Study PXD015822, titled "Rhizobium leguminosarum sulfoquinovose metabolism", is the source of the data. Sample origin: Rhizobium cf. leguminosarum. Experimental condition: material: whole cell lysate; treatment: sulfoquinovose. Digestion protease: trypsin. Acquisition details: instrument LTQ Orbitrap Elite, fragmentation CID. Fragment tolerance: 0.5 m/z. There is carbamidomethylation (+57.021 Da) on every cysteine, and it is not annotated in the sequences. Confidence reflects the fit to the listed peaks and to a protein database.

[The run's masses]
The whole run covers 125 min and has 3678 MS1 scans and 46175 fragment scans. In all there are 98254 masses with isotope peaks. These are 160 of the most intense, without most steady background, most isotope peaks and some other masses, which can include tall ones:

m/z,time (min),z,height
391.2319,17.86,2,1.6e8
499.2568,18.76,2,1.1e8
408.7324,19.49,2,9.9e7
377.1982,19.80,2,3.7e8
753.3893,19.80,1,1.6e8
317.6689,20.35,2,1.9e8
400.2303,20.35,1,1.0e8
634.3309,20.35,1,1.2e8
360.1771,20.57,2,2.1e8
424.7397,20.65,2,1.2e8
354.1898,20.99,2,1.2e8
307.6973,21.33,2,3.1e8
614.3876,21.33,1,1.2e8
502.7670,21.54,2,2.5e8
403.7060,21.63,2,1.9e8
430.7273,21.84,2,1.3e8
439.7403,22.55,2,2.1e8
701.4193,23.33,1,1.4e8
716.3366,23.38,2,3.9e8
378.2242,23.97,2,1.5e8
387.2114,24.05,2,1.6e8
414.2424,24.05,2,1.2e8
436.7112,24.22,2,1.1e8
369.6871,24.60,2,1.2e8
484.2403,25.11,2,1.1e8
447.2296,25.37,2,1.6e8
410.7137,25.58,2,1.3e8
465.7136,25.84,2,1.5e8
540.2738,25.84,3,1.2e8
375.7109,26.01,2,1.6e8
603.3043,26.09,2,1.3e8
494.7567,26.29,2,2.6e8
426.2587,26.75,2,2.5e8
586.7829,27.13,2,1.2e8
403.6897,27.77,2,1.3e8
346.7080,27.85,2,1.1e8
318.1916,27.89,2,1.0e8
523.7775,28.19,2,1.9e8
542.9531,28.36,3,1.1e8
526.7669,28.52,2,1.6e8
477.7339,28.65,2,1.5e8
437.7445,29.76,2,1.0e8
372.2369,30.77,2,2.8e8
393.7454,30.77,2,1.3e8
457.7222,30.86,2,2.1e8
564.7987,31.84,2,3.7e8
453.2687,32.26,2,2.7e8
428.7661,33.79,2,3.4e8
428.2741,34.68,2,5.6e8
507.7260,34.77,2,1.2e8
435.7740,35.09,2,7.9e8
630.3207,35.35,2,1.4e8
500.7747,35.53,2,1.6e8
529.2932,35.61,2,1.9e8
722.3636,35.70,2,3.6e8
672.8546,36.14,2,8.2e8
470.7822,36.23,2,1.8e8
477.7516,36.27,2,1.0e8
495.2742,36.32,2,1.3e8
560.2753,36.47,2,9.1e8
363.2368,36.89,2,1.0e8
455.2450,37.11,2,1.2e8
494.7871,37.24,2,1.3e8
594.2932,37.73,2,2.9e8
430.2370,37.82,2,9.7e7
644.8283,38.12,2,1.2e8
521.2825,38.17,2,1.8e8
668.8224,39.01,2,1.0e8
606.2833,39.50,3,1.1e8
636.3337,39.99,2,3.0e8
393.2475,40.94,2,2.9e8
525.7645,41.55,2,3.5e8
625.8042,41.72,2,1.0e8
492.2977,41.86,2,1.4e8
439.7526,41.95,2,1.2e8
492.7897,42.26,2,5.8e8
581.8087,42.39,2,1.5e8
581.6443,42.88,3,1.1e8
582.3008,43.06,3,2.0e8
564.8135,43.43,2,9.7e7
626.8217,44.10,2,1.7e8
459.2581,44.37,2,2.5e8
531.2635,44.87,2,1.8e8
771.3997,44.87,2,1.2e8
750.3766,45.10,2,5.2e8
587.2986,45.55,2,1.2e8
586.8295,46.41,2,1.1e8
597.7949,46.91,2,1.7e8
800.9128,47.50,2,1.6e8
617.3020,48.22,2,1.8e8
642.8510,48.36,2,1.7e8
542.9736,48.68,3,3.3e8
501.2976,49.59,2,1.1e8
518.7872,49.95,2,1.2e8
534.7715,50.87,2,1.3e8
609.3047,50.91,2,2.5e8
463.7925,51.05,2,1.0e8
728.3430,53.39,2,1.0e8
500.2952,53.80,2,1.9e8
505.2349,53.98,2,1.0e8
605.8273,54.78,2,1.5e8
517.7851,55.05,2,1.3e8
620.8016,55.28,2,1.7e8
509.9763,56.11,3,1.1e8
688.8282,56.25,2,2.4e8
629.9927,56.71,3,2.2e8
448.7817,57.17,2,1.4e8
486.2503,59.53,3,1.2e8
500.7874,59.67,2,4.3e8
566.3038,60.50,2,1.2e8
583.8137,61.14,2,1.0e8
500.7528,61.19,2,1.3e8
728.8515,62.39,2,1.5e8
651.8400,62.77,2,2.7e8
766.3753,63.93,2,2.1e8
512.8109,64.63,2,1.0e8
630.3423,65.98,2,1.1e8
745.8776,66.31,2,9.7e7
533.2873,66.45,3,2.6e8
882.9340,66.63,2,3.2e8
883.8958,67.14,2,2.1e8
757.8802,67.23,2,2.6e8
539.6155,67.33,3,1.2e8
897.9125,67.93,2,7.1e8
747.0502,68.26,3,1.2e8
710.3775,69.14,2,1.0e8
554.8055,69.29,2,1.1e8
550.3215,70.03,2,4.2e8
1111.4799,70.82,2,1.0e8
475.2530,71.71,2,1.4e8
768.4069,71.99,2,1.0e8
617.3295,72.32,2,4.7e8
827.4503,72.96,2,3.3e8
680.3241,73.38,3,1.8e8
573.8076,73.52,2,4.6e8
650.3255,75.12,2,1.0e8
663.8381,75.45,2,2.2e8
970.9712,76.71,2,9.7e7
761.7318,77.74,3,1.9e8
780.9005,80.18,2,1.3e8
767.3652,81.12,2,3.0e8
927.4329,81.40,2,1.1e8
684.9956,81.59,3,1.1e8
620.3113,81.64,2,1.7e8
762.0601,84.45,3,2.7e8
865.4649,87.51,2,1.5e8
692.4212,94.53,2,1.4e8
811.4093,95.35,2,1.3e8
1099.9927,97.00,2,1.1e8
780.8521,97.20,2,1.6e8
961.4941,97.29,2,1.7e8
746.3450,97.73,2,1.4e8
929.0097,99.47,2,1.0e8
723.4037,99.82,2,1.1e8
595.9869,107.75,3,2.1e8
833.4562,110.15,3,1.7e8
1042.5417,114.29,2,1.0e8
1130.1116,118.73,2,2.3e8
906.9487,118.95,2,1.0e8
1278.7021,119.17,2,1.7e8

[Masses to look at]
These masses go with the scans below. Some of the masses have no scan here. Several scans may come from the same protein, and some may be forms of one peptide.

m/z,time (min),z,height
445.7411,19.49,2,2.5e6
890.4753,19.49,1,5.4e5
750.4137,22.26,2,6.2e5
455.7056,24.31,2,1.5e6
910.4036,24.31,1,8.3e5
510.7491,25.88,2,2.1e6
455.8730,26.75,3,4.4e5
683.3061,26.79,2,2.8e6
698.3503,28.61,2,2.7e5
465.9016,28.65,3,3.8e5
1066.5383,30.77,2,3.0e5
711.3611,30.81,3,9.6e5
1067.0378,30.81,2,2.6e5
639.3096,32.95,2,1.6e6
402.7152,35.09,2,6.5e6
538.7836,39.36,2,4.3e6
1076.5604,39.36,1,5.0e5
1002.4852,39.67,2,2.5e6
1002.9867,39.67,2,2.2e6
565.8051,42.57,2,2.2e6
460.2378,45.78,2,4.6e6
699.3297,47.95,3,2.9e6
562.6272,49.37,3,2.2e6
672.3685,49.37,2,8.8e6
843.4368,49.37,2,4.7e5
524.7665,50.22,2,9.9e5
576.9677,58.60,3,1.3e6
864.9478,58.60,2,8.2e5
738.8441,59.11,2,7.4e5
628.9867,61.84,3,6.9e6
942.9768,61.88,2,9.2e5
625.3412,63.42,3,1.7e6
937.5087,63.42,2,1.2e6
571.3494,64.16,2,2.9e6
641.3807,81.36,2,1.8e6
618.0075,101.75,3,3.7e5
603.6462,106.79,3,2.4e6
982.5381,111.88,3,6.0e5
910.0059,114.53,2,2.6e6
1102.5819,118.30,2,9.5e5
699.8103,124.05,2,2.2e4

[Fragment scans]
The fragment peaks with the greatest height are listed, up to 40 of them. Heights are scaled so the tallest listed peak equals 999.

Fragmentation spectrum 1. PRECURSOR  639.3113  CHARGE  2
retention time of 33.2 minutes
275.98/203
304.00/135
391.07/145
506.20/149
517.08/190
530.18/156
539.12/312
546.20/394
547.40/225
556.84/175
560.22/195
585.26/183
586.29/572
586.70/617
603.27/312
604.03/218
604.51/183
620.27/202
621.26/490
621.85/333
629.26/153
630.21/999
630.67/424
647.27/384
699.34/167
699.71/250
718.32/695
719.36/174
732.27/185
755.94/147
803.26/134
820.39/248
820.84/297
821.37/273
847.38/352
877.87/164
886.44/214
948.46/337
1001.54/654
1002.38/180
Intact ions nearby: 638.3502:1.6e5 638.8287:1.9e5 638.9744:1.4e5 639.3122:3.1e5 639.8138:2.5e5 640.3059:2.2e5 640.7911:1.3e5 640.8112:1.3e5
Interpreted peaks: [(304.00, "y2"), (546.20, "y4"), (647.27, "y5"), (718.32, "y6"), (847.38, "y7"), (948.46, "y8"), (539.12, "y9 2+"), (560.22, "b5"), (732.27, "b7"), (629.26, "y5-H2O"), (630.21, "parent-H2O 2+"), (719.36, "y6 iso1")]
Ranking:
  LSETEATELER (confidence 0.99)
Source protein: GTPase HflX (hflX, A0A7Y2R460, Rhizobium laguerreae)

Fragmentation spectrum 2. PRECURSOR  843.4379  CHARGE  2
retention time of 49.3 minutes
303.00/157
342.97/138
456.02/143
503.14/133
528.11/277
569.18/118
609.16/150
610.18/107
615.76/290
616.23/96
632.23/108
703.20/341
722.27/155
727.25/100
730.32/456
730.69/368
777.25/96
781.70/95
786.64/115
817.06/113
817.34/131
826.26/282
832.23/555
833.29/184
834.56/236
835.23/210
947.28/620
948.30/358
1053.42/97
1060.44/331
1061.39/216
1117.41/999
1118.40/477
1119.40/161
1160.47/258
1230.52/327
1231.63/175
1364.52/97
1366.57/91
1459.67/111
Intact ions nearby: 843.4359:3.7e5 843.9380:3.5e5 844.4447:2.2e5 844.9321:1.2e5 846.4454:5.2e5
Interpreted peaks: [(303.00, "y2"), (503.14, "y4"), (632.23, "y5"), (703.20, "y6"), (832.23, "y7"), (947.28, "y8"), (1060.44, "y9"), (1117.41, "y10"), (1230.52, "y11"), (615.76, "y11 2+"), (1459.67, "y13"), (730.32, "y13 2+"), (456.02, "b4"), (569.18, "b5"), (609.16, "b6-NH3"), (722.27, "b7-NH3"), (1366.57, "b13-NH3"), (834.56, "parent-H2O 2+"), (835.23, "parent-NH3 2+"), (833.29, "y7 iso1"), (948.30, "y8 iso1"), (1061.39, "y9 iso1"), (1118.40, "y10 iso1"), (1231.63, "y11 iso1")]
Ranking:
  ILNDLGIDEAEAEKR (confidence 0.99)
Source protein: GTPase HflX (hflX, A0A7Y2R460, Rhizobium laguerreae)

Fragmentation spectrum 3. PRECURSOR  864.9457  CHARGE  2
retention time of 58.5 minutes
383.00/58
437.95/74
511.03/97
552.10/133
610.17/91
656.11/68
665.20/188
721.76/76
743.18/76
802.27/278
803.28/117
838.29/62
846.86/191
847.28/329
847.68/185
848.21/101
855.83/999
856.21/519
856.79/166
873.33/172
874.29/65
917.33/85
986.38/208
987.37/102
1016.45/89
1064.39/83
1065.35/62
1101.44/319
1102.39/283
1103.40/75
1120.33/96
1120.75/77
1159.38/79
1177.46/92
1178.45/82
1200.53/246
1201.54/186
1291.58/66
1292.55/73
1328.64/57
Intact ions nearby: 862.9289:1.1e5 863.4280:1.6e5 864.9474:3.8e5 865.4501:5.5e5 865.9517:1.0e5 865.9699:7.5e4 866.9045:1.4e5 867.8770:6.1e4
Interpreted peaks: [(437.95, "y3"), (552.10, "y4"), (665.20, "y5"), (802.27, "y6"), (873.33, "y7"), (986.38, "y8"), (1101.44, "y9"), (1200.53, "y10"), (1328.64, "y11"), (721.76, "y12 2+"), (743.18, "b7"), (1064.39, "b10"), (1177.46, "b11"), (1291.58, "b12"), (383.00, "b4-H2O"), (511.03, "b5-H2O"), (610.17, "b6-H2O"), (838.29, "b8-H2O"), (1159.38, "b11-H2O"), (855.83, "parent-H2O 2+"), (803.28, "y6 iso1"), (874.29, "y7 iso1"), (987.37, "y8 iso1"), (1065.35, "b10 iso1"), (1178.45, "b11 iso1"), (1201.54, "y10 iso1")]
Ranking:
  EGTLQVDLAHLNYQK (confidence 0.99)
Source protein: GTPase HflX (hflX, A0A7Y2R460, Rhizobium laguerreae)

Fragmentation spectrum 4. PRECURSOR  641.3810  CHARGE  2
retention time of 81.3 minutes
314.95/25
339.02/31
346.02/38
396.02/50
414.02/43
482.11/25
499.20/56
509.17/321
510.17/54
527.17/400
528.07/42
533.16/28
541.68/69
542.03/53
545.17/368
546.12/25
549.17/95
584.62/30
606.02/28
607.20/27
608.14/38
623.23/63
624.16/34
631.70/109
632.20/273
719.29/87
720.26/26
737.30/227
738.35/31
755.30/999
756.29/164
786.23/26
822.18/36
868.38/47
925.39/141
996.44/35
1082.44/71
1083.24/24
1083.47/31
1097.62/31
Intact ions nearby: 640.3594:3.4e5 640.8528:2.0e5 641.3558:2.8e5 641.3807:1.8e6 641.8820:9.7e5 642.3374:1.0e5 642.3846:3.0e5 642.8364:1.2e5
Interpreted peaks: [(545.17, "y5"), (755.30, "y7"), (868.38, "y8"), (925.39, "y9"), (996.44, "y10"), (1097.62, "y11"), (549.17, "y11 2+"), (414.02, "b5"), (737.30, "b8"), (339.02, "b4-H2O"), (396.02, "b5-H2O"), (509.17, "b6-H2O"), (719.29, "b8-H2O"), (527.17, "b6 or y5-H2O"), (632.20, "parent-H2O 2+"), (510.17, "b6-H2O iso1"), (546.12, "y5 iso1"), (720.26, "b8-H2O iso1"), (756.29, "y7 iso1")]
Ranking:
  ALTAGLPIPPGFK (confidence 0.99)
Source protein: Nucleoid-associated protein A4A59_00325 (A4A59_00325, A0A154ILS9, Rhizobium leguminosarum)

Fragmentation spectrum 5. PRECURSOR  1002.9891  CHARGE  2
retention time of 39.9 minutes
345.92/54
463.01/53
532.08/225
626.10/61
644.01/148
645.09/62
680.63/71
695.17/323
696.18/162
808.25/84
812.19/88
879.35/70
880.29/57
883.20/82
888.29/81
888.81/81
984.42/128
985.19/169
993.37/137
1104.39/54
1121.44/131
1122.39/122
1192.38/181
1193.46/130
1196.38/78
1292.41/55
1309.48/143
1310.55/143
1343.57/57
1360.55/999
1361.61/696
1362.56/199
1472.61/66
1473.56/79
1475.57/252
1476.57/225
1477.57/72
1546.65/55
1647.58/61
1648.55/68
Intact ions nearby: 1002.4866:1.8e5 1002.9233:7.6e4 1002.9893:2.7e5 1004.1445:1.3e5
Interpreted peaks: [(345.92, "y3"), (532.08, "y5"), (695.17, "y6"), (808.25, "y7"), (879.35, "y8"), (1121.44, "y10"), (1192.38, "y11"), (1360.55, "y13"), (680.63, "y13 2+"), (1475.57, "y14"), (1546.65, "y15"), (1647.58, "y16"), (888.81, "y17 2+"), (644.01, "b6"), (812.19, "b8"), (883.20, "b9"), (1196.38, "b12"), (1309.48, "b13"), (1472.61, "b14"), (1104.39, "y10-NH3"), (1343.57, "y13-NH3"), (626.10, "b6-H2O"), (1292.41, "b13-NH3"), (645.09, "b6 iso1"), (696.18, "y6 iso1"), (1193.46, "y11 iso1"), (1310.55, "b13 iso1"), (1361.61, "y13 iso1"), (1476.57, "y14 iso1"), (1648.55, "y16 iso1")]
Ranking:
  VQETADPAAQNAIYGEAQK selected as M+1 (confidence 0.99)
Source protein: ABC transporter substrate-binding protein (HLI17_07760, A0A7Y2R2L1, Rhizobium laguerreae)

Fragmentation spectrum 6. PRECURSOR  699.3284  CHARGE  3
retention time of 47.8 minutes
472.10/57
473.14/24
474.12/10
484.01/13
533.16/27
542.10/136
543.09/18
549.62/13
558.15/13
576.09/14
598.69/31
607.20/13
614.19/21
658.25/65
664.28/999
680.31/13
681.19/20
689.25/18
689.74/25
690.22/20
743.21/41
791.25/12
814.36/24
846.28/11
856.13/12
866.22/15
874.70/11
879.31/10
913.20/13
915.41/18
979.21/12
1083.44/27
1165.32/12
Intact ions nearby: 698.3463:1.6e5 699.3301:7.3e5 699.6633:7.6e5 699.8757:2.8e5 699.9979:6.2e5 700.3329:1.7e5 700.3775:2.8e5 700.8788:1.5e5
Interpreted peaks: -
Ranking: no confident match

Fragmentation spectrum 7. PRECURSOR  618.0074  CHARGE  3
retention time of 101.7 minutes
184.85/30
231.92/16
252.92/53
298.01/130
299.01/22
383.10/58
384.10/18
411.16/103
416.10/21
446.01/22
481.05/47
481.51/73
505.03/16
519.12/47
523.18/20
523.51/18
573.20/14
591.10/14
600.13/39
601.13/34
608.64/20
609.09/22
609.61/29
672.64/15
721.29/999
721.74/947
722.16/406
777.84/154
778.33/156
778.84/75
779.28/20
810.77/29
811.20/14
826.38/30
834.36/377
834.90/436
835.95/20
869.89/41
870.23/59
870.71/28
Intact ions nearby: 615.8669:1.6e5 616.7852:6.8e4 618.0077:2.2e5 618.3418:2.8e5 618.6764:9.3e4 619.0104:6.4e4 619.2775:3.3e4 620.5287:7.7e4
Interpreted peaks: [(446.01, "y4"), (523.18, "y9 2+"), (721.29, "y12 2+"), (778.33, "y13 2+"), (834.90, "y14 2+"), (869.89, "y15 2+"), (184.85, "b2"), (298.01, "b3"), (411.16, "b4"), (810.77, "b14 2+")]
Ranking:
  LALLPWLYDHAIVDGR (confidence 0.99)
Source protein: GTPase HflX (hflX, A0A7Y2R460, Rhizobium laguerreae)

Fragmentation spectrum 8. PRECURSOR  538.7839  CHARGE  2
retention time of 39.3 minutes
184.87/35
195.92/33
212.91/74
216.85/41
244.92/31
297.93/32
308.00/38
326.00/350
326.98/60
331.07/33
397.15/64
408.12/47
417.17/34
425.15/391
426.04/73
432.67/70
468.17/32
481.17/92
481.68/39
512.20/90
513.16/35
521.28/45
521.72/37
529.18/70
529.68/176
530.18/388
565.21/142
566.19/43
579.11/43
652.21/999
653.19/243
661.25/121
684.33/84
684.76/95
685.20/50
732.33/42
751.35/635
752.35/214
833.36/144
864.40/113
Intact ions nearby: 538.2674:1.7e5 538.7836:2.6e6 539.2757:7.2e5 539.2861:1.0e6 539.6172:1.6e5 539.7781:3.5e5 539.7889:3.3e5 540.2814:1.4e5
Interpreted peaks: [(468.17, "y4"), (565.21, "y5"), (652.21, "y6"), (751.35, "y7"), (864.40, "y8"), (432.67, "y8 2+"), (481.17, "y9 2+"), (212.91, "b2"), (326.00, "b3"), (425.15, "b4"), (512.20, "b5"), (308.00, "b3-H2O"), (408.12, "b4-NH3"), (397.15, "a4"), (530.18, "parent-H2O 2+"), (426.04, "b4 iso1"), (513.16, "b5 iso1"), (566.19, "y5 iso1"), (653.19, "y6 iso1"), (752.35, "y7 iso1")]
Ranking:
  DPIVSPYTGK (confidence 0.99)
Source protein: TIGR02300 family protein (BMW22_21485, A0A1L3ZDX4, Rhizobium leguminosarum)

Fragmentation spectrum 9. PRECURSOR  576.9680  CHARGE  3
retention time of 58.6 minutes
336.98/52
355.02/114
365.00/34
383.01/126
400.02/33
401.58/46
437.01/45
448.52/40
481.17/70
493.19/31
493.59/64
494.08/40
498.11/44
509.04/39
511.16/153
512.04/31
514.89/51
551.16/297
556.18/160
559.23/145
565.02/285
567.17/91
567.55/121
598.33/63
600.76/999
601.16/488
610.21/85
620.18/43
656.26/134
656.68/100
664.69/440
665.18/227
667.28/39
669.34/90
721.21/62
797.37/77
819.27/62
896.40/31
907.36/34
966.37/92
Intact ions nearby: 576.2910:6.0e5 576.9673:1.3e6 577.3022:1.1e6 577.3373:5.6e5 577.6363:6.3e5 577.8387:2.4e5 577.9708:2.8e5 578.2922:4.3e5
Interpreted peaks: [(494.08, "y8 2+"), (551.16, "y9 2+"), (600.76, "y10 2+"), (664.69, "y11 2+"), (511.16, "b5-H2O"), (610.21, "b6-H2O"), (512.04, "b5-H2O iso1")]
Ranking:
  EGTLQVDLAHLNYQK (confidence 0.99)
Source protein: GTPase HflX (hflX, A0A7Y2R460, Rhizobium laguerreae)

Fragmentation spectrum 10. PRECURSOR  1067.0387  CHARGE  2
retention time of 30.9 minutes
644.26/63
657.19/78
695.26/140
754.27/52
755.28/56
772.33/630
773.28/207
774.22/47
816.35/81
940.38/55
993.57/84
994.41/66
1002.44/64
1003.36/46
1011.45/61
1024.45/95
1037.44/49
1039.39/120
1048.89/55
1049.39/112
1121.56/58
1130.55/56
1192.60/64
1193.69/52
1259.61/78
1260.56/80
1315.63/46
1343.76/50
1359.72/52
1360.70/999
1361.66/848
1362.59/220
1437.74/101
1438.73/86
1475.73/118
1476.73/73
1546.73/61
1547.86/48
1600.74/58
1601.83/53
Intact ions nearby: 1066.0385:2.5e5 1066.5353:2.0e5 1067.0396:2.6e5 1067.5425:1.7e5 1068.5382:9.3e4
Interpreted peaks: [(695.26, "y6"), (1192.60, "y11"), (1360.70, "y13"), (1475.73, "y14"), (1546.73, "y15"), (1002.44, "y19 2+"), (772.33, "b7"), (940.38, "b9"), (1011.45, "b10"), (1437.74, "b14"), (1600.74, "b15"), (1343.76, "y13-NH3"), (754.27, "b7-H2O"), (755.28, "b7-NH3"), (773.28, "b7 iso1"), (1193.69, "y11 iso1"), (1361.66, "y13 iso1"), (1438.73, "b14 iso1"), (1476.73, "y14 iso1"), (1547.86, "y15 iso1"), (1601.83, "b15 iso1")]
Ranking:
  KVQETADPAAQNAIYGEAQK selected as M+1 (confidence 0.90)
Source protein: ABC transporter substrate-binding protein (HLI17_07760, A0A7Y2R2L1, Rhizobium laguerreae)

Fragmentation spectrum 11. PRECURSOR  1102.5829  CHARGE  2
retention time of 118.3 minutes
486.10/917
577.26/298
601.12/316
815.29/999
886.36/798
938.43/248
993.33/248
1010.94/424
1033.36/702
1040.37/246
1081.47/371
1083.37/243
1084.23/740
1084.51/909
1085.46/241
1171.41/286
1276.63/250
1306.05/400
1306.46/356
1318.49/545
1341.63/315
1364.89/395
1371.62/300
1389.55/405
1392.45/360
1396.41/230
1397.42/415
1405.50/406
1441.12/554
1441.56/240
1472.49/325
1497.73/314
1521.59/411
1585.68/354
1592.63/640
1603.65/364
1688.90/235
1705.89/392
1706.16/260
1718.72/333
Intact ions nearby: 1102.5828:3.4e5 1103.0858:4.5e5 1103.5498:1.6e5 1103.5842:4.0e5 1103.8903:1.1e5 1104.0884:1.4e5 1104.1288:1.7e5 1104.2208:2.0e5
Interpreted peaks: [(486.10, "y4"), (601.12, "y5"), (815.29, "y7"), (886.36, "y8"), (1033.36, "y9"), (1392.45, "y12"), (1521.59, "y13"), (1592.63, "y14"), (1705.89, "y15"), (1171.41, "b12"), (1318.49, "b13"), (1389.55, "b14"), (1603.65, "b16"), (1718.72, "b17"), (1040.37, "b11-H2O"), (1585.68, "b16-H2O")]
Ranking:
  ITGAGVLAEDMLFATLDPTLR (confidence 0.90)
Source protein: GTPase HflX (hflX, A0A7Y2R460, Rhizobium laguerreae)

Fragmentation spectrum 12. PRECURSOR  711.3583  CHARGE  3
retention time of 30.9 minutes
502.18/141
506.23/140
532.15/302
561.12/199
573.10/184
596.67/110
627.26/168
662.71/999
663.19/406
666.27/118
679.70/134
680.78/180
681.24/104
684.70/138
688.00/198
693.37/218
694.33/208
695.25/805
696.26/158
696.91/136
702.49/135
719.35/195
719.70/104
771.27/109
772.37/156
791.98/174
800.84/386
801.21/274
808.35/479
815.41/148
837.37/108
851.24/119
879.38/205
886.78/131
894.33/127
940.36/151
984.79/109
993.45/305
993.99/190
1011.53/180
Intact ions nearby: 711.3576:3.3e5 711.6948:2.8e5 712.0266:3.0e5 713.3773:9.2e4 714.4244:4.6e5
Interpreted peaks: [(532.15, "y5"), (695.25, "y6"), (808.35, "y7"), (879.38, "y8"), (993.45, "y9"), (596.67, "y11 2+"), (680.78, "y13 2+"), (772.37, "b7"), (940.36, "b9"), (1011.53, "b10"), (506.23, "b10 2+"), (627.26, "b12 2+"), (662.71, "b13 2+"), (719.35, "b14 2+"), (800.84, "b15 2+"), (894.33, "b17 2+"), (791.98, "b15-H2O 2+"), (561.12, "y10 2+ or b11-H2O 2+"), (696.26, "y6 iso1")]
Ranking:
  KVQETADPAAQNAIYGEAQK (confidence 0.90)
Source protein: ABC transporter substrate-binding protein (HLI17_07760, A0A7Y2R2L1, Rhizobium laguerreae)

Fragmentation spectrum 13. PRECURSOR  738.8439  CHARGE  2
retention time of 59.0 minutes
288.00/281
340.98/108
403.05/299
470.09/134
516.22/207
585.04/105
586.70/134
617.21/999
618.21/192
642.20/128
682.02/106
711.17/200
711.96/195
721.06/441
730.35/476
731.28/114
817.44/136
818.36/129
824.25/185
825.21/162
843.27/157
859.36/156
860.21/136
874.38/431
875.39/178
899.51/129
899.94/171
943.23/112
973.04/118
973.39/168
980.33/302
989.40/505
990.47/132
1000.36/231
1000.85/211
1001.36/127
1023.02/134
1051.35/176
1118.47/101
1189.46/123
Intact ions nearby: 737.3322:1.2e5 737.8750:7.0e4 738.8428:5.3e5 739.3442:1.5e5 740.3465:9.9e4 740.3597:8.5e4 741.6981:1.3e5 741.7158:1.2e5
Interpreted peaks: [(288.00, "y2"), (403.05, "y3"), (516.22, "y4"), (617.21, "y5"), (730.35, "y6"), (817.44, "y7"), (874.38, "y8"), (989.40, "y9"), (1118.47, "y10"), (1189.46, "b11"), (340.98, "b3-H2O"), (470.09, "b4-H2O"), (585.04, "b5-H2O"), (843.27, "b8-NH3"), (943.23, "b9-H2O"), (618.21, "y5 iso1"), (731.28, "y6 iso1"), (875.39, "y8 iso1"), (990.47, "y9 iso1")]
Ranking:
  EDNEDGSITLDLR (confidence 0.99)
Source protein: GTPase HflX (hflX, A0A7Y2R460, Rhizobium laguerreae)

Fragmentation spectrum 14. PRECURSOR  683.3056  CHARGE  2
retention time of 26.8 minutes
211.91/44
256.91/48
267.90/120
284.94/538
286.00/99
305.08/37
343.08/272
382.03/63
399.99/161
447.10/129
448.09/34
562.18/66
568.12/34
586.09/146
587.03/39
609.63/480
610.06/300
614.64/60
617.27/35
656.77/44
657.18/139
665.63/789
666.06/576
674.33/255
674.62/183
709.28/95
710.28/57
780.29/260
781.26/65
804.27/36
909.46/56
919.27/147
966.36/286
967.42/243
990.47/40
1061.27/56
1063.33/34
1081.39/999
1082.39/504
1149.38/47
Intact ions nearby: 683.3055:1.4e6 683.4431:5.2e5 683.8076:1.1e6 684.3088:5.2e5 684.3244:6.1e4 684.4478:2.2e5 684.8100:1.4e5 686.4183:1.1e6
Interpreted peaks: [(305.08, "y3"), (447.10, "y5"), (562.18, "y6"), (709.28, "y7"), (780.29, "y8"), (909.46, "y9"), (966.36, "y10"), (1081.39, "y11"), (609.63, "y12 2+"), (284.94, "b2"), (399.99, "b3"), (586.09, "b5"), (657.18, "b6"), (804.27, "b7"), (919.27, "b8"), (990.47, "b9"), (1061.27, "b10"), (1063.33, "y11-H2O"), (382.03, "b3-H2O"), (568.12, "b5-H2O"), (256.91, "a2"), (674.33, "parent-H2O 2+"), (448.09, "y5 iso1"), (587.03, "b5 iso1"), (710.28, "y7 iso1"), (781.26, "y8 iso1"), (1082.39, "y11 iso1")]
Ranking:
  FHDGEAFDAASAK (confidence 0.99)
Source protein: ABC transporter substrate-binding protein (HLI17_07760, A0A7Y2R2L1, Rhizobium laguerreae)

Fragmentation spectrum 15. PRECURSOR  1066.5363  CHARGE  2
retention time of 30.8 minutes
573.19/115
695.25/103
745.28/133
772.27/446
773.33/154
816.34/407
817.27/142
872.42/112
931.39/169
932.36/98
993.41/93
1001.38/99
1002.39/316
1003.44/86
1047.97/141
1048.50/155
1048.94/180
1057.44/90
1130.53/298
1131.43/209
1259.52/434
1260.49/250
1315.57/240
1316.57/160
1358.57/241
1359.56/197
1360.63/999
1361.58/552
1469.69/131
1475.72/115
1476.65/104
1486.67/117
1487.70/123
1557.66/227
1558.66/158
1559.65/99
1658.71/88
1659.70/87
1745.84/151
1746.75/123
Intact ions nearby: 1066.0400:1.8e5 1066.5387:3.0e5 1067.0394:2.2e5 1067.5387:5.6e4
Interpreted peaks: [(573.19, "y6"), (745.28, "y8"), (816.34, "y9"), (931.39, "y10"), (1002.39, "y11"), (1130.53, "y12"), (1259.52, "y13"), (1358.57, "y14"), (1486.67, "y15"), (1557.66, "y16"), (1658.71, "y17"), (1745.84, "y18"), (773.33, "b8"), (872.42, "b9"), (1001.38, "b10"), (1315.57, "b13"), (1487.70, "b15"), (1469.69, "b15-H2O or y15-NH3"), (817.27, "y9 iso1"), (932.36, "y10 iso1"), (1003.44, "y11 iso1"), (1131.43, "y12 iso1"), (1260.49, "y13 iso1"), (1316.57, "b13 iso1"), (1359.56, "y14 iso1"), (1659.70, "y17 iso1"), (1746.75, "y18 iso1")]
Ranking:
  KGTVSTAQVEQADATAAAANAR selected as M+1 (confidence 0.90)
Source protein: Efflux RND transporter periplasmic adaptor subunit (HLI17_26185, A0A7Y2W8G3, Rhizobium laguerreae)

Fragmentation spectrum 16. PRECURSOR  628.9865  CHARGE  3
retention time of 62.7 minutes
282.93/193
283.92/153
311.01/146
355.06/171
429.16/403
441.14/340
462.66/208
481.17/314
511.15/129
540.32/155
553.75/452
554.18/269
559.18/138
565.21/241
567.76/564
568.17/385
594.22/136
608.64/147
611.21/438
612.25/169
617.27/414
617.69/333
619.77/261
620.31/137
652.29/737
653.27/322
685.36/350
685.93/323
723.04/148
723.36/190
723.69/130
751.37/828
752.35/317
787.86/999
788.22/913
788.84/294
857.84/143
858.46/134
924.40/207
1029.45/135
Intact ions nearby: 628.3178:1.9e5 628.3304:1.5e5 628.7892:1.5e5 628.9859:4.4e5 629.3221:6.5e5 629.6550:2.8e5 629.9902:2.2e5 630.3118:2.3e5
Against scan 8, this peptide measures about 808.38 Da heavier. Recurring here: that scan's y5, y6, y7 and y9 2+.
Interpreted peaks: [(565.21, "y5"), (652.29, "y6"), (751.37, "y7"), (481.17, "y9 2+"), (787.86, "y14 2+"), (311.01, "b2"), (924.40, "b7"), (462.66, "b7 2+"), (567.76, "b9 2+"), (617.69, "b10 2+"), (511.15, "b8 2+ or a4"), (752.35, "y7 iso1")]
Ranking:
  FYDLNRDPIVSPYTGK (confidence 0.90)
Source protein: TIGR02300 family protein (BMW22_21485, A0A1L3ZDX4, Rhizobium leguminosarum)

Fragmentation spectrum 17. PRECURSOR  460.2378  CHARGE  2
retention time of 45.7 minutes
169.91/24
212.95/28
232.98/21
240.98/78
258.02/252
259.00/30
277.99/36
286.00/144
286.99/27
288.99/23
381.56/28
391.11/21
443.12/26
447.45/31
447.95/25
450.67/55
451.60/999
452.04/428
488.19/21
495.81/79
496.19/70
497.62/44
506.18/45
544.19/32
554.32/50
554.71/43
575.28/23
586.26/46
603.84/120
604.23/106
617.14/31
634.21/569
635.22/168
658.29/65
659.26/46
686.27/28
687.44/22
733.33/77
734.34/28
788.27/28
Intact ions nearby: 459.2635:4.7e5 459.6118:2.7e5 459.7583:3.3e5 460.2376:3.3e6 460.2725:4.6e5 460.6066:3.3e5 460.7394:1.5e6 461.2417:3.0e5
Interpreted peaks: [(277.99, "y2"), (391.11, "y3"), (506.18, "y4"), (634.21, "y5"), (733.33, "y6"), (286.00, "b2"), (488.19, "y4-H2O"), (617.14, "y5-NH3"), (258.02, "a2"), (451.60, "parent-H2O 2+"), (452.04, "parent-NH3 2+"), (635.22, "y5 iso1"), (734.34, "y6 iso1")]
Ranking:
  WVQDIMK (confidence 0.85)
Source protein: ABC transporter substrate-binding protein (HLI17_07760, A0A7Y2R2L1, Rhizobium laguerreae)

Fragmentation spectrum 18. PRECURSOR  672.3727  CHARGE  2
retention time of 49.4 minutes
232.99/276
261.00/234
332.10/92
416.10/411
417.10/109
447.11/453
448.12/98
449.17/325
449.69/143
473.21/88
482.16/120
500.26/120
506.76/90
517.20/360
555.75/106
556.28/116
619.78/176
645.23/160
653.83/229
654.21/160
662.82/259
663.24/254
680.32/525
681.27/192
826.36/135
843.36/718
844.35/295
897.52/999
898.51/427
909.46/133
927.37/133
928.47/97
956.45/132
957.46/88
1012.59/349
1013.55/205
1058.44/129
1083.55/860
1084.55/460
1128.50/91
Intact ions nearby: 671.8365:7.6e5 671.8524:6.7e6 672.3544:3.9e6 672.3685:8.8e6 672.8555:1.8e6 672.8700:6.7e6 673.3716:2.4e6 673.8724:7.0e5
Interpreted peaks: [(473.21, "y5"), (897.52, "y9"), (449.17, "y9 2+"), (1012.59, "y10"), (506.76, "y10 2+"), (1083.55, "y11"), (332.10, "b3"), (447.11, "b4"), (1013.55, "b10"), (663.24, "parent-H2O 2+"), (448.12, "b4 iso1"), (898.51, "y9 iso1")]
Ranking:
  FIADPQAQAAALK (confidence 0.90)
Source protein: ABC transporter substrate-binding protein (HLI17_07760, A0A7Y2R2L1, Rhizobium laguerreae)

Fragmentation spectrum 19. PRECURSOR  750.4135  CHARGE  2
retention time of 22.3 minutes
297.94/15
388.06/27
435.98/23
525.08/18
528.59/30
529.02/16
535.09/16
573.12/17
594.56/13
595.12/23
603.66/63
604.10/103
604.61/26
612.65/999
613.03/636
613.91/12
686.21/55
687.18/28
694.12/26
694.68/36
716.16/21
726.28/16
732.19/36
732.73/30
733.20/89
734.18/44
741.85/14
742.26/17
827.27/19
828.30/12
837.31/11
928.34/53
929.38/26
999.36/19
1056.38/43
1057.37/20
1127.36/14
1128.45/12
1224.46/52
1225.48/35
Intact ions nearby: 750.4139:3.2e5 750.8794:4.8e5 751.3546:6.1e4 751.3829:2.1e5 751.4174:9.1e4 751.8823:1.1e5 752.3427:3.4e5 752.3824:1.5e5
Interpreted peaks: -
Ranking: none found

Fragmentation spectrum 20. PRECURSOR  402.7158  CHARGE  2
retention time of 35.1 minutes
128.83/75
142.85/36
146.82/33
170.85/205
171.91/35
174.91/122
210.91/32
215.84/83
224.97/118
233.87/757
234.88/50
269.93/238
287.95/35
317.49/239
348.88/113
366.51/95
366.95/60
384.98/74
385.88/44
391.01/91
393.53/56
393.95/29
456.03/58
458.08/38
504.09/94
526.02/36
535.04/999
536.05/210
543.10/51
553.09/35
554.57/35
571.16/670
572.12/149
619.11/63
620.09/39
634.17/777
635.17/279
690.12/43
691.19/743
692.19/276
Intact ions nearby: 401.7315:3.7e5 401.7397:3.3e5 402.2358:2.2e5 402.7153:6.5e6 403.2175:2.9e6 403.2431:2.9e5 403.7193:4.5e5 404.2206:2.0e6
Interpreted peaks: [(146.82, "y1"), (233.87, "y2"), (348.88, "y3"), (535.04, "y4"), (634.17, "y5"), (317.49, "y5 2+"), (691.19, "y6"), (170.85, "b2"), (269.93, "b3"), (456.03, "b4"), (571.16, "b5"), (128.83, "y1-H2O"), (215.84, "y2-H2O"), (553.09, "b5-H2O"), (142.85, "a2"), (543.10, "a5"), (393.53, "parent-H2O 2+"), (536.05, "y4 iso1"), (572.12, "b5 iso1"), (635.17, "y5 iso1"), (692.19, "y6 iso1")]
Ranking:
  LGVWDSK (confidence 0.99)
Source protein: ABC transporter substrate-binding protein (HLI17_07760, A0A7Y2R2L1, Rhizobium laguerreae)

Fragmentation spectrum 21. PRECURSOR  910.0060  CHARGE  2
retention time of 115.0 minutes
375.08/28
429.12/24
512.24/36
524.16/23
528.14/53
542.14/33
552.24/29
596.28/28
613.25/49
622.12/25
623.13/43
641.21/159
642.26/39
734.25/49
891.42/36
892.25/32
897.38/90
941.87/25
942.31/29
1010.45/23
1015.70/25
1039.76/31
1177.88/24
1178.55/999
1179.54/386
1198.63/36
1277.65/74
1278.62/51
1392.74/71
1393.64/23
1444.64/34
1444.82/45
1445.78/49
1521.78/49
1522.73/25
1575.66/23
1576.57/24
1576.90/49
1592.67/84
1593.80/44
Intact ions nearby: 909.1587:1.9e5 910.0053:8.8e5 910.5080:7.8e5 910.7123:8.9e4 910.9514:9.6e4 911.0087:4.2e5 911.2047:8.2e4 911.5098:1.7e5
Interpreted peaks: [(375.08, "y3"), (734.25, "y6"), (897.38, "y7"), (1010.45, "y8"), (1178.55, "y10"), (1277.65, "y11"), (1392.74, "y12"), (1521.78, "y13"), (1592.67, "y14"), (542.14, "b5"), (641.21, "b6"), (1198.63, "b11"), (1444.82, "b13"), (524.16, "b5-H2O"), (623.13, "b6-H2O"), (613.25, "a6"), (642.26, "b6 iso1"), (1179.54, "y10 iso1"), (1278.62, "y11 iso1"), (1393.64, "y12 iso1"), (1445.78, "b13 iso1"), (1522.73, "y13 iso1"), (1593.80, "y14 iso1")]
Ranking:
  ILAEDVPALYLFVMPK (confidence 0.99)
Source protein: ABC transporter substrate-binding protein (HLI17_07760, A0A7Y2R2L1, Rhizobium laguerreae)

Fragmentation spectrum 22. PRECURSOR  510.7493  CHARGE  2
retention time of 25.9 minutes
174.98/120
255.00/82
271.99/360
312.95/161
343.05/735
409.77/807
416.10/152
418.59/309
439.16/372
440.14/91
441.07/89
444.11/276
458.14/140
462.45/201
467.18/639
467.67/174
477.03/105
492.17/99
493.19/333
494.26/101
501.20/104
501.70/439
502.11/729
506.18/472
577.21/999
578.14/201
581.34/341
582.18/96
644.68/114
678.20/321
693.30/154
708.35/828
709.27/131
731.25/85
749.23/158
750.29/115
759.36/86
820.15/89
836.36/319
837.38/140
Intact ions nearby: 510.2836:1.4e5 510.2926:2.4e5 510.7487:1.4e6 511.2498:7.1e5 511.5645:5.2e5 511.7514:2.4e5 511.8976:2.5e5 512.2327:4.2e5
Interpreted peaks: [(174.98, "y1"), (271.99, "y2"), (343.05, "y3"), (506.18, "y4"), (577.21, "y5"), (708.35, "y6"), (836.36, "y7"), (418.59, "y7 2+"), (467.18, "y8 2+"), (312.95, "b3"), (444.11, "b4"), (678.20, "b6"), (749.23, "b7"), (255.00, "y2-NH3"), (731.25, "b7-H2O"), (416.10, "a4"), (502.11, "parent-H2O 2+"), (578.14, "y5 iso1"), (709.27, "y6 iso1"), (837.38, "y7 iso1")]
Ranking:
  SPQMAYAPR (confidence 0.99)
Source protein: ABC transporter substrate-binding protein (HLI17_07760, A0A7Y2R2L1, Rhizobium laguerreae)

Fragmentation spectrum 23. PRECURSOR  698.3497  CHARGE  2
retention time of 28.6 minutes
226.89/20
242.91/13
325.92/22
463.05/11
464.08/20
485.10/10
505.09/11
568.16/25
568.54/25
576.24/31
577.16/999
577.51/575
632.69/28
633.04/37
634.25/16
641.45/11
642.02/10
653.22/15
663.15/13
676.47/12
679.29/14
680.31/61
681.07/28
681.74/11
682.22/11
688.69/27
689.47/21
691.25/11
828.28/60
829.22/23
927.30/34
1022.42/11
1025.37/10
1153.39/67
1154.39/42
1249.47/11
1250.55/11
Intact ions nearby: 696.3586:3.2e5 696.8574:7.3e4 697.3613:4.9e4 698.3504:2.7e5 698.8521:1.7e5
Interpreted peaks: [(576.24, "y5"), (828.28, "y7"), (927.30, "y8"), (1153.39, "y10"), (577.16, "y10 2+"), (568.16, "b5"), (1249.47, "b11"), (632.69, "y11-H2O 2+"), (829.22, "y7 iso1"), (1154.39, "y10 iso1"), (1250.55, "b11 iso1")]
Ranking:
  LEPEVHDAMVQK (confidence 0.99)
Source protein: GTPase HflX (hflX, A0A7Y2R460, Rhizobium laguerreae)

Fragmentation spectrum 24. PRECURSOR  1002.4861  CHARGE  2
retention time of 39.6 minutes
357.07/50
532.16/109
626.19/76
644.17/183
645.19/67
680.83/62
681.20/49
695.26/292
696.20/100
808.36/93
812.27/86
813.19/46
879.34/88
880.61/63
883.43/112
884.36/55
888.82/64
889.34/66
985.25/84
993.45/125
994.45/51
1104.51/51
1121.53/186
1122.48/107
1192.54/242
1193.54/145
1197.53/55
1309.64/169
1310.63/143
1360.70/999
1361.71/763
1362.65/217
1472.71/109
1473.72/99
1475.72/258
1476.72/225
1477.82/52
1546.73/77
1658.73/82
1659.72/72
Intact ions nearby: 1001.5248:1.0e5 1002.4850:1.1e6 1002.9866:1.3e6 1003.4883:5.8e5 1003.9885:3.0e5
Against scan 12, this peptide measures about 128.10 Da lighter. Recurring here: scan 12's y5, y6, y7, y8 and y13 2+. Shifted by that mass: that scan's b7 to 644.17 (b6 here), b9 to 812.27 (b8 here), b10 to 883.43 (b9 here).
Interpreted peaks: [(532.16, "y5"), (695.26, "y6"), (808.36, "y7"), (879.34, "y8"), (1121.53, "y10"), (1192.54, "y11"), (1360.70, "y13"), (680.83, "y13 2+"), (1475.72, "y14"), (1546.73, "y15"), (889.34, "y17 2+"), (357.07, "b3"), (644.17, "b6"), (812.27, "b8"), (883.43, "b9"), (1309.64, "b13"), (1472.71, "b14"), (1658.73, "b16"), (1104.51, "y10-NH3"), (626.19, "b6-H2O"), (645.19, "b6 iso1"), (696.20, "y6 iso1"), (813.19, "b8 iso1"), (884.36, "b9 iso1"), (1122.48, "y10 iso1"), (1193.54, "y11 iso1"), (1310.63, "b13 iso1"), (1361.71, "y13 iso1"), (1473.72, "b14 iso1"), (1476.72, "y14 iso1"), (1659.72, "b16 iso1")]
Ranking:
  VQETADPAAQNAIYGEAQK (confidence 0.99)
Source protein: ABC transporter substrate-binding protein (HLI17_07760, A0A7Y2R2L1, Rhizobium laguerreae)

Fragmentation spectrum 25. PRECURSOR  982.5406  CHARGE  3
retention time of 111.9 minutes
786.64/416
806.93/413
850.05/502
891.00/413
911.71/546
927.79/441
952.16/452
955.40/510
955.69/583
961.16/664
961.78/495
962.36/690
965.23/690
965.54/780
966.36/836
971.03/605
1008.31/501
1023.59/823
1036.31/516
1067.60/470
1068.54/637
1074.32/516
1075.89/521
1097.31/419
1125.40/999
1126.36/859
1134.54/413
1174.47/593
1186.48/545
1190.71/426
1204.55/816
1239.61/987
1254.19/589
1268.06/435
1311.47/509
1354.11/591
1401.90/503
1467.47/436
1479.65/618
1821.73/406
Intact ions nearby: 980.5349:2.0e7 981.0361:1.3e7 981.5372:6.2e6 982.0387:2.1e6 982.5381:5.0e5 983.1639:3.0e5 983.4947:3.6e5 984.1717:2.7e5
Interpreted peaks: -
Ranking: no peptide assigned

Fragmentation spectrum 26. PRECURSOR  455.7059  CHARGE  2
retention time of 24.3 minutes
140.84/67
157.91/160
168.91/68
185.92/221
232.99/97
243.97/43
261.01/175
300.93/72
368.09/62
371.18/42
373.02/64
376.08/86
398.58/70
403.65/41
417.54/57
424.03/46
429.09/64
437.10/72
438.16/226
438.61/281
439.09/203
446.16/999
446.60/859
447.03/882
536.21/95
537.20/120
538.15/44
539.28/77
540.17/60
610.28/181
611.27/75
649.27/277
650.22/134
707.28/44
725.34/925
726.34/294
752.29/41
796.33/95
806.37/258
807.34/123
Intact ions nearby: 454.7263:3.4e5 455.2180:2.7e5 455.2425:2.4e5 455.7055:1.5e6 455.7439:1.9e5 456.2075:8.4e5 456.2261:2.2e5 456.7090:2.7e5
Interpreted peaks: [(261.01, "y2"), (610.28, "y4"), (725.34, "y5"), (796.33, "y6"), (398.58, "y6 2+"), (185.92, "b2"), (300.93, "b3"), (243.97, "y2-NH3"), (429.09, "y3-H2O"), (707.28, "y5-H2O"), (168.91, "b2-NH3"), (157.91, "a2"), (446.60, "parent-H2O 2+"), (611.27, "y4 iso1"), (726.34, "y5 iso1")]
Ranking:
  NADYWNK (confidence 0.99)
Source protein: ABC transporter substrate-binding protein (HLI17_07760, A0A7Y2R2L1, Rhizobium laguerreae)

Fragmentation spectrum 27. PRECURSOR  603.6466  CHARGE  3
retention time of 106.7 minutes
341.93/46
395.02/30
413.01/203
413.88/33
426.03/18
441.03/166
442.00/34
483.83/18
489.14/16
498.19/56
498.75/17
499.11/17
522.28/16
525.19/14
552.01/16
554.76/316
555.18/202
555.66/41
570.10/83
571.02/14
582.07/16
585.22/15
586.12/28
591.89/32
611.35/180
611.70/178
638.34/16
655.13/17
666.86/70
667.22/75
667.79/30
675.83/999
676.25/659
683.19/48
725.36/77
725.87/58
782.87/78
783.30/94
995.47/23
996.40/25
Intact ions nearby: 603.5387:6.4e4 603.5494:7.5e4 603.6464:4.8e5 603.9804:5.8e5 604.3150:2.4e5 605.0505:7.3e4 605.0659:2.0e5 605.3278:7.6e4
Interpreted peaks: [(995.47, "y9"), (498.19, "y9 2+"), (554.76, "y10 2+"), (611.35, "y11 2+"), (675.83, "y12 2+"), (725.36, "y13 2+"), (783.30, "y14 2+"), (666.86, "y12-H2O 2+"), (441.03, "b4-H2O"), (570.10, "b5-H2O"), (442.00, "b4-H2O iso1"), (571.02, "b5-H2O iso1")]
Ranking:
  EDDVEILEDLIVAAHK (confidence 0.99)
Source protein: Nucleoid-associated protein A4A59_00325 (A4A59_00325, A0A154ILS9, Rhizobium leguminosarum)

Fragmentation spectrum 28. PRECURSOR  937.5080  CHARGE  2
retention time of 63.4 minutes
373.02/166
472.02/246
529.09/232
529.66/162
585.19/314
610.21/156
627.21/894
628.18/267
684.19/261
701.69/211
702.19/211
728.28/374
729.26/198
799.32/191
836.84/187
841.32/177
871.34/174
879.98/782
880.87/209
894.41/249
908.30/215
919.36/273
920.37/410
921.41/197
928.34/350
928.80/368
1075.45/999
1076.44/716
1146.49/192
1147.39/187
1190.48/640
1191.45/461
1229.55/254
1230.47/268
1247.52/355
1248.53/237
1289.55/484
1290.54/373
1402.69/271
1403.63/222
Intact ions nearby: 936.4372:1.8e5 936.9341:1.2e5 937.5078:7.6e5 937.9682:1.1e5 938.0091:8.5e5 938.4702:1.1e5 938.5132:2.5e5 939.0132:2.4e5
Interpreted peaks: [(627.21, "y5"), (728.28, "y6"), (841.32, "y7"), (1075.45, "y9"), (1190.48, "y10"), (1289.55, "y11"), (1402.69, "y12"), (701.69, "y12 2+"), (836.84, "y15 2+"), (879.98, "y16 2+"), (373.02, "b4"), (472.02, "b5"), (585.19, "b6"), (684.19, "b7"), (799.32, "b8"), (1146.49, "b11"), (1247.52, "b12"), (610.21, "y5-NH3"), (1229.55, "b12-H2O"), (928.80, "parent-H2O 2+"), (628.18, "y5 iso1"), (729.26, "y6 iso1"), (1076.44, "y9 iso1"), (1191.45, "y10 iso1"), (1248.53, "b12 iso1"), (1290.54, "y11 iso1"), (1403.63, "y12 iso1")]
Ranking:
  DSGLVIVDHPLTPVQQR (confidence 0.99)
Source protein: GTPase HflX (hflX, A0A7Y2R460, Rhizobium laguerreae)

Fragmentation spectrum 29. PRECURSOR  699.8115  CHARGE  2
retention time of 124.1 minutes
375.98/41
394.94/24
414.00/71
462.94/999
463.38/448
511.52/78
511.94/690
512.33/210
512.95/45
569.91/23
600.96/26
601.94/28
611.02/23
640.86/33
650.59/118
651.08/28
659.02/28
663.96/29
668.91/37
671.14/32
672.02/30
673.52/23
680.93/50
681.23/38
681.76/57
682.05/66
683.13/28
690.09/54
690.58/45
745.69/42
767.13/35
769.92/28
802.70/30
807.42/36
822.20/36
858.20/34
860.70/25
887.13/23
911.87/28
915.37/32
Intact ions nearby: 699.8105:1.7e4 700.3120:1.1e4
Interpreted peaks: -
Ranking: no peptide assigned

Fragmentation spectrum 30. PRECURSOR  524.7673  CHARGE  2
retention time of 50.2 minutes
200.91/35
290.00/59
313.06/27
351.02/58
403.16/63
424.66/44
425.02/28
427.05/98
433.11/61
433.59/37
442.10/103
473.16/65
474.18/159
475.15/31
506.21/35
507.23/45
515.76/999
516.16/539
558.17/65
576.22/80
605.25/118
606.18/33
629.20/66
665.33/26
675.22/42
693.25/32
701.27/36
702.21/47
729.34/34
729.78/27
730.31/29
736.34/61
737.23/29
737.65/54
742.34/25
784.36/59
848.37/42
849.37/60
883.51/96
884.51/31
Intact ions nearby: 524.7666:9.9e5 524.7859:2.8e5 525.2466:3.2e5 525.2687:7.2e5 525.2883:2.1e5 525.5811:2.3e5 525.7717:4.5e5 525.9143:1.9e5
Interpreted peaks: [(290.00, "y2"), (403.16, "y3"), (474.18, "y4"), (605.25, "y5"), (736.34, "y6"), (849.37, "y7"), (313.06, "b3"), (427.05, "b4-NH3"), (558.17, "b5-NH3"), (629.20, "b6-NH3"), (742.34, "b7-NH3"), (515.76, "parent-H2O 2+"), (475.15, "y4 iso1"), (606.18, "y5 iso1"), (737.23, "y6 iso1")]
Ranking:
  QALMMAIDR (confidence 0.99)
Source protein: ABC transporter substrate-binding protein (HLI17_07760, A0A7Y2R2L1, Rhizobium laguerreae)

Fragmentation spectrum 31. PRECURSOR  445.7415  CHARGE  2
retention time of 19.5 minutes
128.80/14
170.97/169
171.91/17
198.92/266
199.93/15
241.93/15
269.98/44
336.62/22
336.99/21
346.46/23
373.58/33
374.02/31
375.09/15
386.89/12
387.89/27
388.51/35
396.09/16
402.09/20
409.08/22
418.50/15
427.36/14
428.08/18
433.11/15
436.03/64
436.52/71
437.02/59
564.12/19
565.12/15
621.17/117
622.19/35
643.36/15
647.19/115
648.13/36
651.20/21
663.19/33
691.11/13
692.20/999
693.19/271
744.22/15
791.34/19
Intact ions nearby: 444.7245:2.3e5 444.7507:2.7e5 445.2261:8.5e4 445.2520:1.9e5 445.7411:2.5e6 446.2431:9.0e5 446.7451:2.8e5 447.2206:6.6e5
Interpreted peaks: [(621.17, "y6"), (692.20, "y7"), (346.46, "y7 2+"), (198.92, "b2"), (269.98, "b3"), (744.22, "b8"), (170.97, "a2"), (436.52, "parent-H2O 2+"), (622.19, "y6 iso1"), (693.19, "y7 iso1")]
Ranking:
  VVAGMNTAK (confidence 0.99)
Source protein: ABC transporter substrate-binding protein (HLI17_07760, A0A7Y2R2L1, Rhizobium laguerreae)

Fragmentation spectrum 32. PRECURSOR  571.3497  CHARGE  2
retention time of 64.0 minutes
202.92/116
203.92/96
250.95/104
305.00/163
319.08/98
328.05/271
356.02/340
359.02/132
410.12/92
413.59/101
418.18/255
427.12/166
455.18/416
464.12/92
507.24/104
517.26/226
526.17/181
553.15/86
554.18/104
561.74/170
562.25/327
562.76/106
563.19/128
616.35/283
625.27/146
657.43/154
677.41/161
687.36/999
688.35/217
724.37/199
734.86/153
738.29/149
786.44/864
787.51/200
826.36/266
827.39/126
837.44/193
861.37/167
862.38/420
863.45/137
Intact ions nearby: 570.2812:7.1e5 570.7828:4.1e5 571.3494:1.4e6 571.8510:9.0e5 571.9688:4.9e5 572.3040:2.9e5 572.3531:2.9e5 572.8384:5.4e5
Interpreted peaks: [(305.00, "y3"), (418.18, "y4"), (517.26, "y5"), (616.35, "y6"), (687.36, "y7"), (786.44, "y8"), (507.24, "y11 2+"), (356.02, "b5"), (455.18, "b6"), (526.17, "b7"), (625.27, "b8"), (724.37, "b9"), (837.44, "b10"), (328.05, "a5"), (562.25, "parent-H2O 2+"), (688.35, "y7 iso1"), (787.51, "y8 iso1")]
Ranking:
  AGGGLVAVVITGK (confidence 0.99)
Source protein: Nucleoid-associated protein A4A59_00325 (A4A59_00325, A0A154ILS9, Rhizobium leguminosarum)

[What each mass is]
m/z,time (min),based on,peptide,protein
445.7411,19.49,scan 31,VVAGMNTAK,ABC transporter substrate-binding protein (A0A7Y2R2L1)
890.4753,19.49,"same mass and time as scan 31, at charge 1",VVAGMNTAK,ABC transporter substrate-binding protein (A0A7Y2R2L1)
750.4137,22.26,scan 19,unknown,-
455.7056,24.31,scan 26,NADYWNK,ABC transporter substrate-binding protein (A0A7Y2R2L1)
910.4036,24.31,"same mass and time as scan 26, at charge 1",NADYWNK,ABC transporter substrate-binding protein (A0A7Y2R2L1)
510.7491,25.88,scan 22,SPQMAYAPR,ABC transporter substrate-binding protein (A0A7Y2R2L1)
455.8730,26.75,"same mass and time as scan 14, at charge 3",FHDGEAFDAASAK,ABC transporter substrate-binding protein (A0A7Y2R2L1)
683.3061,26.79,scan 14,FHDGEAFDAASAK,ABC transporter substrate-binding protein (A0A7Y2R2L1)
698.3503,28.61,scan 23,LEPEVHDAMVQK,hflX
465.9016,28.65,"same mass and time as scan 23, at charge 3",LEPEVHDAMVQK,hflX
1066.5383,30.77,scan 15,KGTVSTAQVEQADATAAAANAR selected as M+1,Efflux RND transporter periplasmic adaptor subunit (A0A7Y2W8G3)
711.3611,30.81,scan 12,KVQETADPAAQNAIYGEAQK,ABC transporter substrate-binding protein (A0A7Y2R2L1)
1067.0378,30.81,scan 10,KVQETADPAAQNAIYGEAQK selected as M+1,ABC transporter substrate-binding protein (A0A7Y2R2L1)
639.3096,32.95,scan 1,LSETEATELER,hflX
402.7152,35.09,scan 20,LGVWDSK,ABC transporter substrate-binding protein (A0A7Y2R2L1)
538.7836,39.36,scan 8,DPIVSPYTGK,TIGR02300 family protein (A0A1L3ZDX4)
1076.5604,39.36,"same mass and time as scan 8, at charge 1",DPIVSPYTGK,TIGR02300 family protein (A0A1L3ZDX4)
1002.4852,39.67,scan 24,VQETADPAAQNAIYGEAQK,ABC transporter substrate-binding protein (A0A7Y2R2L1)
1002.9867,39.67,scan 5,VQETADPAAQNAIYGEAQK selected as M+1,ABC transporter substrate-binding protein (A0A7Y2R2L1)
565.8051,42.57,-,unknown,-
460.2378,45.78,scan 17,WVQDIMK,ABC transporter substrate-binding protein (A0A7Y2R2L1)
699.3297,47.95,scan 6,unknown,-
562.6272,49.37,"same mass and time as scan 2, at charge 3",ILNDLGIDEAEAEKR,hflX
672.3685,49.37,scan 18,FIADPQAQAAALK,ABC transporter substrate-binding protein (A0A7Y2R2L1)
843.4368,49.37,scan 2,ILNDLGIDEAEAEKR,hflX
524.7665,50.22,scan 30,QALMMAIDR,ABC transporter substrate-binding protein (A0A7Y2R2L1)
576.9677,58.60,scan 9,EGTLQVDLAHLNYQK,hflX
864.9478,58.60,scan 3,EGTLQVDLAHLNYQK,hflX
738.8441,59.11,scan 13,EDNEDGSITLDLR,hflX
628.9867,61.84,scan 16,FYDLNRDPIVSPYTGK,TIGR02300 family protein (A0A1L3ZDX4)
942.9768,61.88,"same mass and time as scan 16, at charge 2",FYDLNRDPIVSPYTGK,TIGR02300 family protein (A0A1L3ZDX4)
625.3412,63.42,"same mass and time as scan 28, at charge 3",DSGLVIVDHPLTPVQQR,hflX
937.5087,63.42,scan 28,DSGLVIVDHPLTPVQQR,hflX
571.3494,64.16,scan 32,AGGGLVAVVITGK,Nucleoid-associated protein A4A59_00325 (A0A154ILS9)
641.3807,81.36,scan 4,ALTAGLPIPPGFK,Nucleoid-associated protein A4A59_00325 (A0A154ILS9)
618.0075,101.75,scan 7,LALLPWLYDHAIVDGR,hflX
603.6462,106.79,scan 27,EDDVEILEDLIVAAHK,Nucleoid-associated protein A4A59_00325 (A0A154ILS9)
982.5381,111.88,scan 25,unknown,-
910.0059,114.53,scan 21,ILAEDVPALYLFVMPK,ABC transporter substrate-binding protein (A0A7Y2R2L1)
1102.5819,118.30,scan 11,ITGAGVLAEDMLFATLDPTLR,hflX
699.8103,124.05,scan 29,unknown,-

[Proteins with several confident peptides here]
- Scans 1, 2, 3, 7, 9, 11, 13, 23 and 28: 8 peptides of GTPase HflX (hflX, A0A7Y2R460, Rhizobium laguerreae). These scans cover residues 78-94, 123-137, 222-242, 306-320, 331-342 and 387-426 of its 441 residues.
- Scans 4, 27 and 32: 3 peptides of Nucleoid-associated protein A4A59_00325 (A4A59_00325, A0A154ILS9, Rhizobium leguminosarum). These scans cover residues 34-46, 61-76 and 92-104 of its 107 residues.
- Scans 5, 10, 12, 14, 17, 18, 20, 21, 22, 24, 26, 30 and 31: 11 peptides of ABC transporter substrate-binding protein (HLI17_07760, A0A7Y2R2L1, Rhizobium laguerreae). These scans cover residues 111-123, 213-219, 232-244, 280-288, 298-306, 365-373, 400-406 and 446-488 of its 510 residues.
- Scans 8 and 16: 2 peptides of TIGR02300 family protein (BMW22_21485, A0A1L3ZDX4, Rhizobium leguminosarum). These scans cover residues 36-51 of its 143 residues.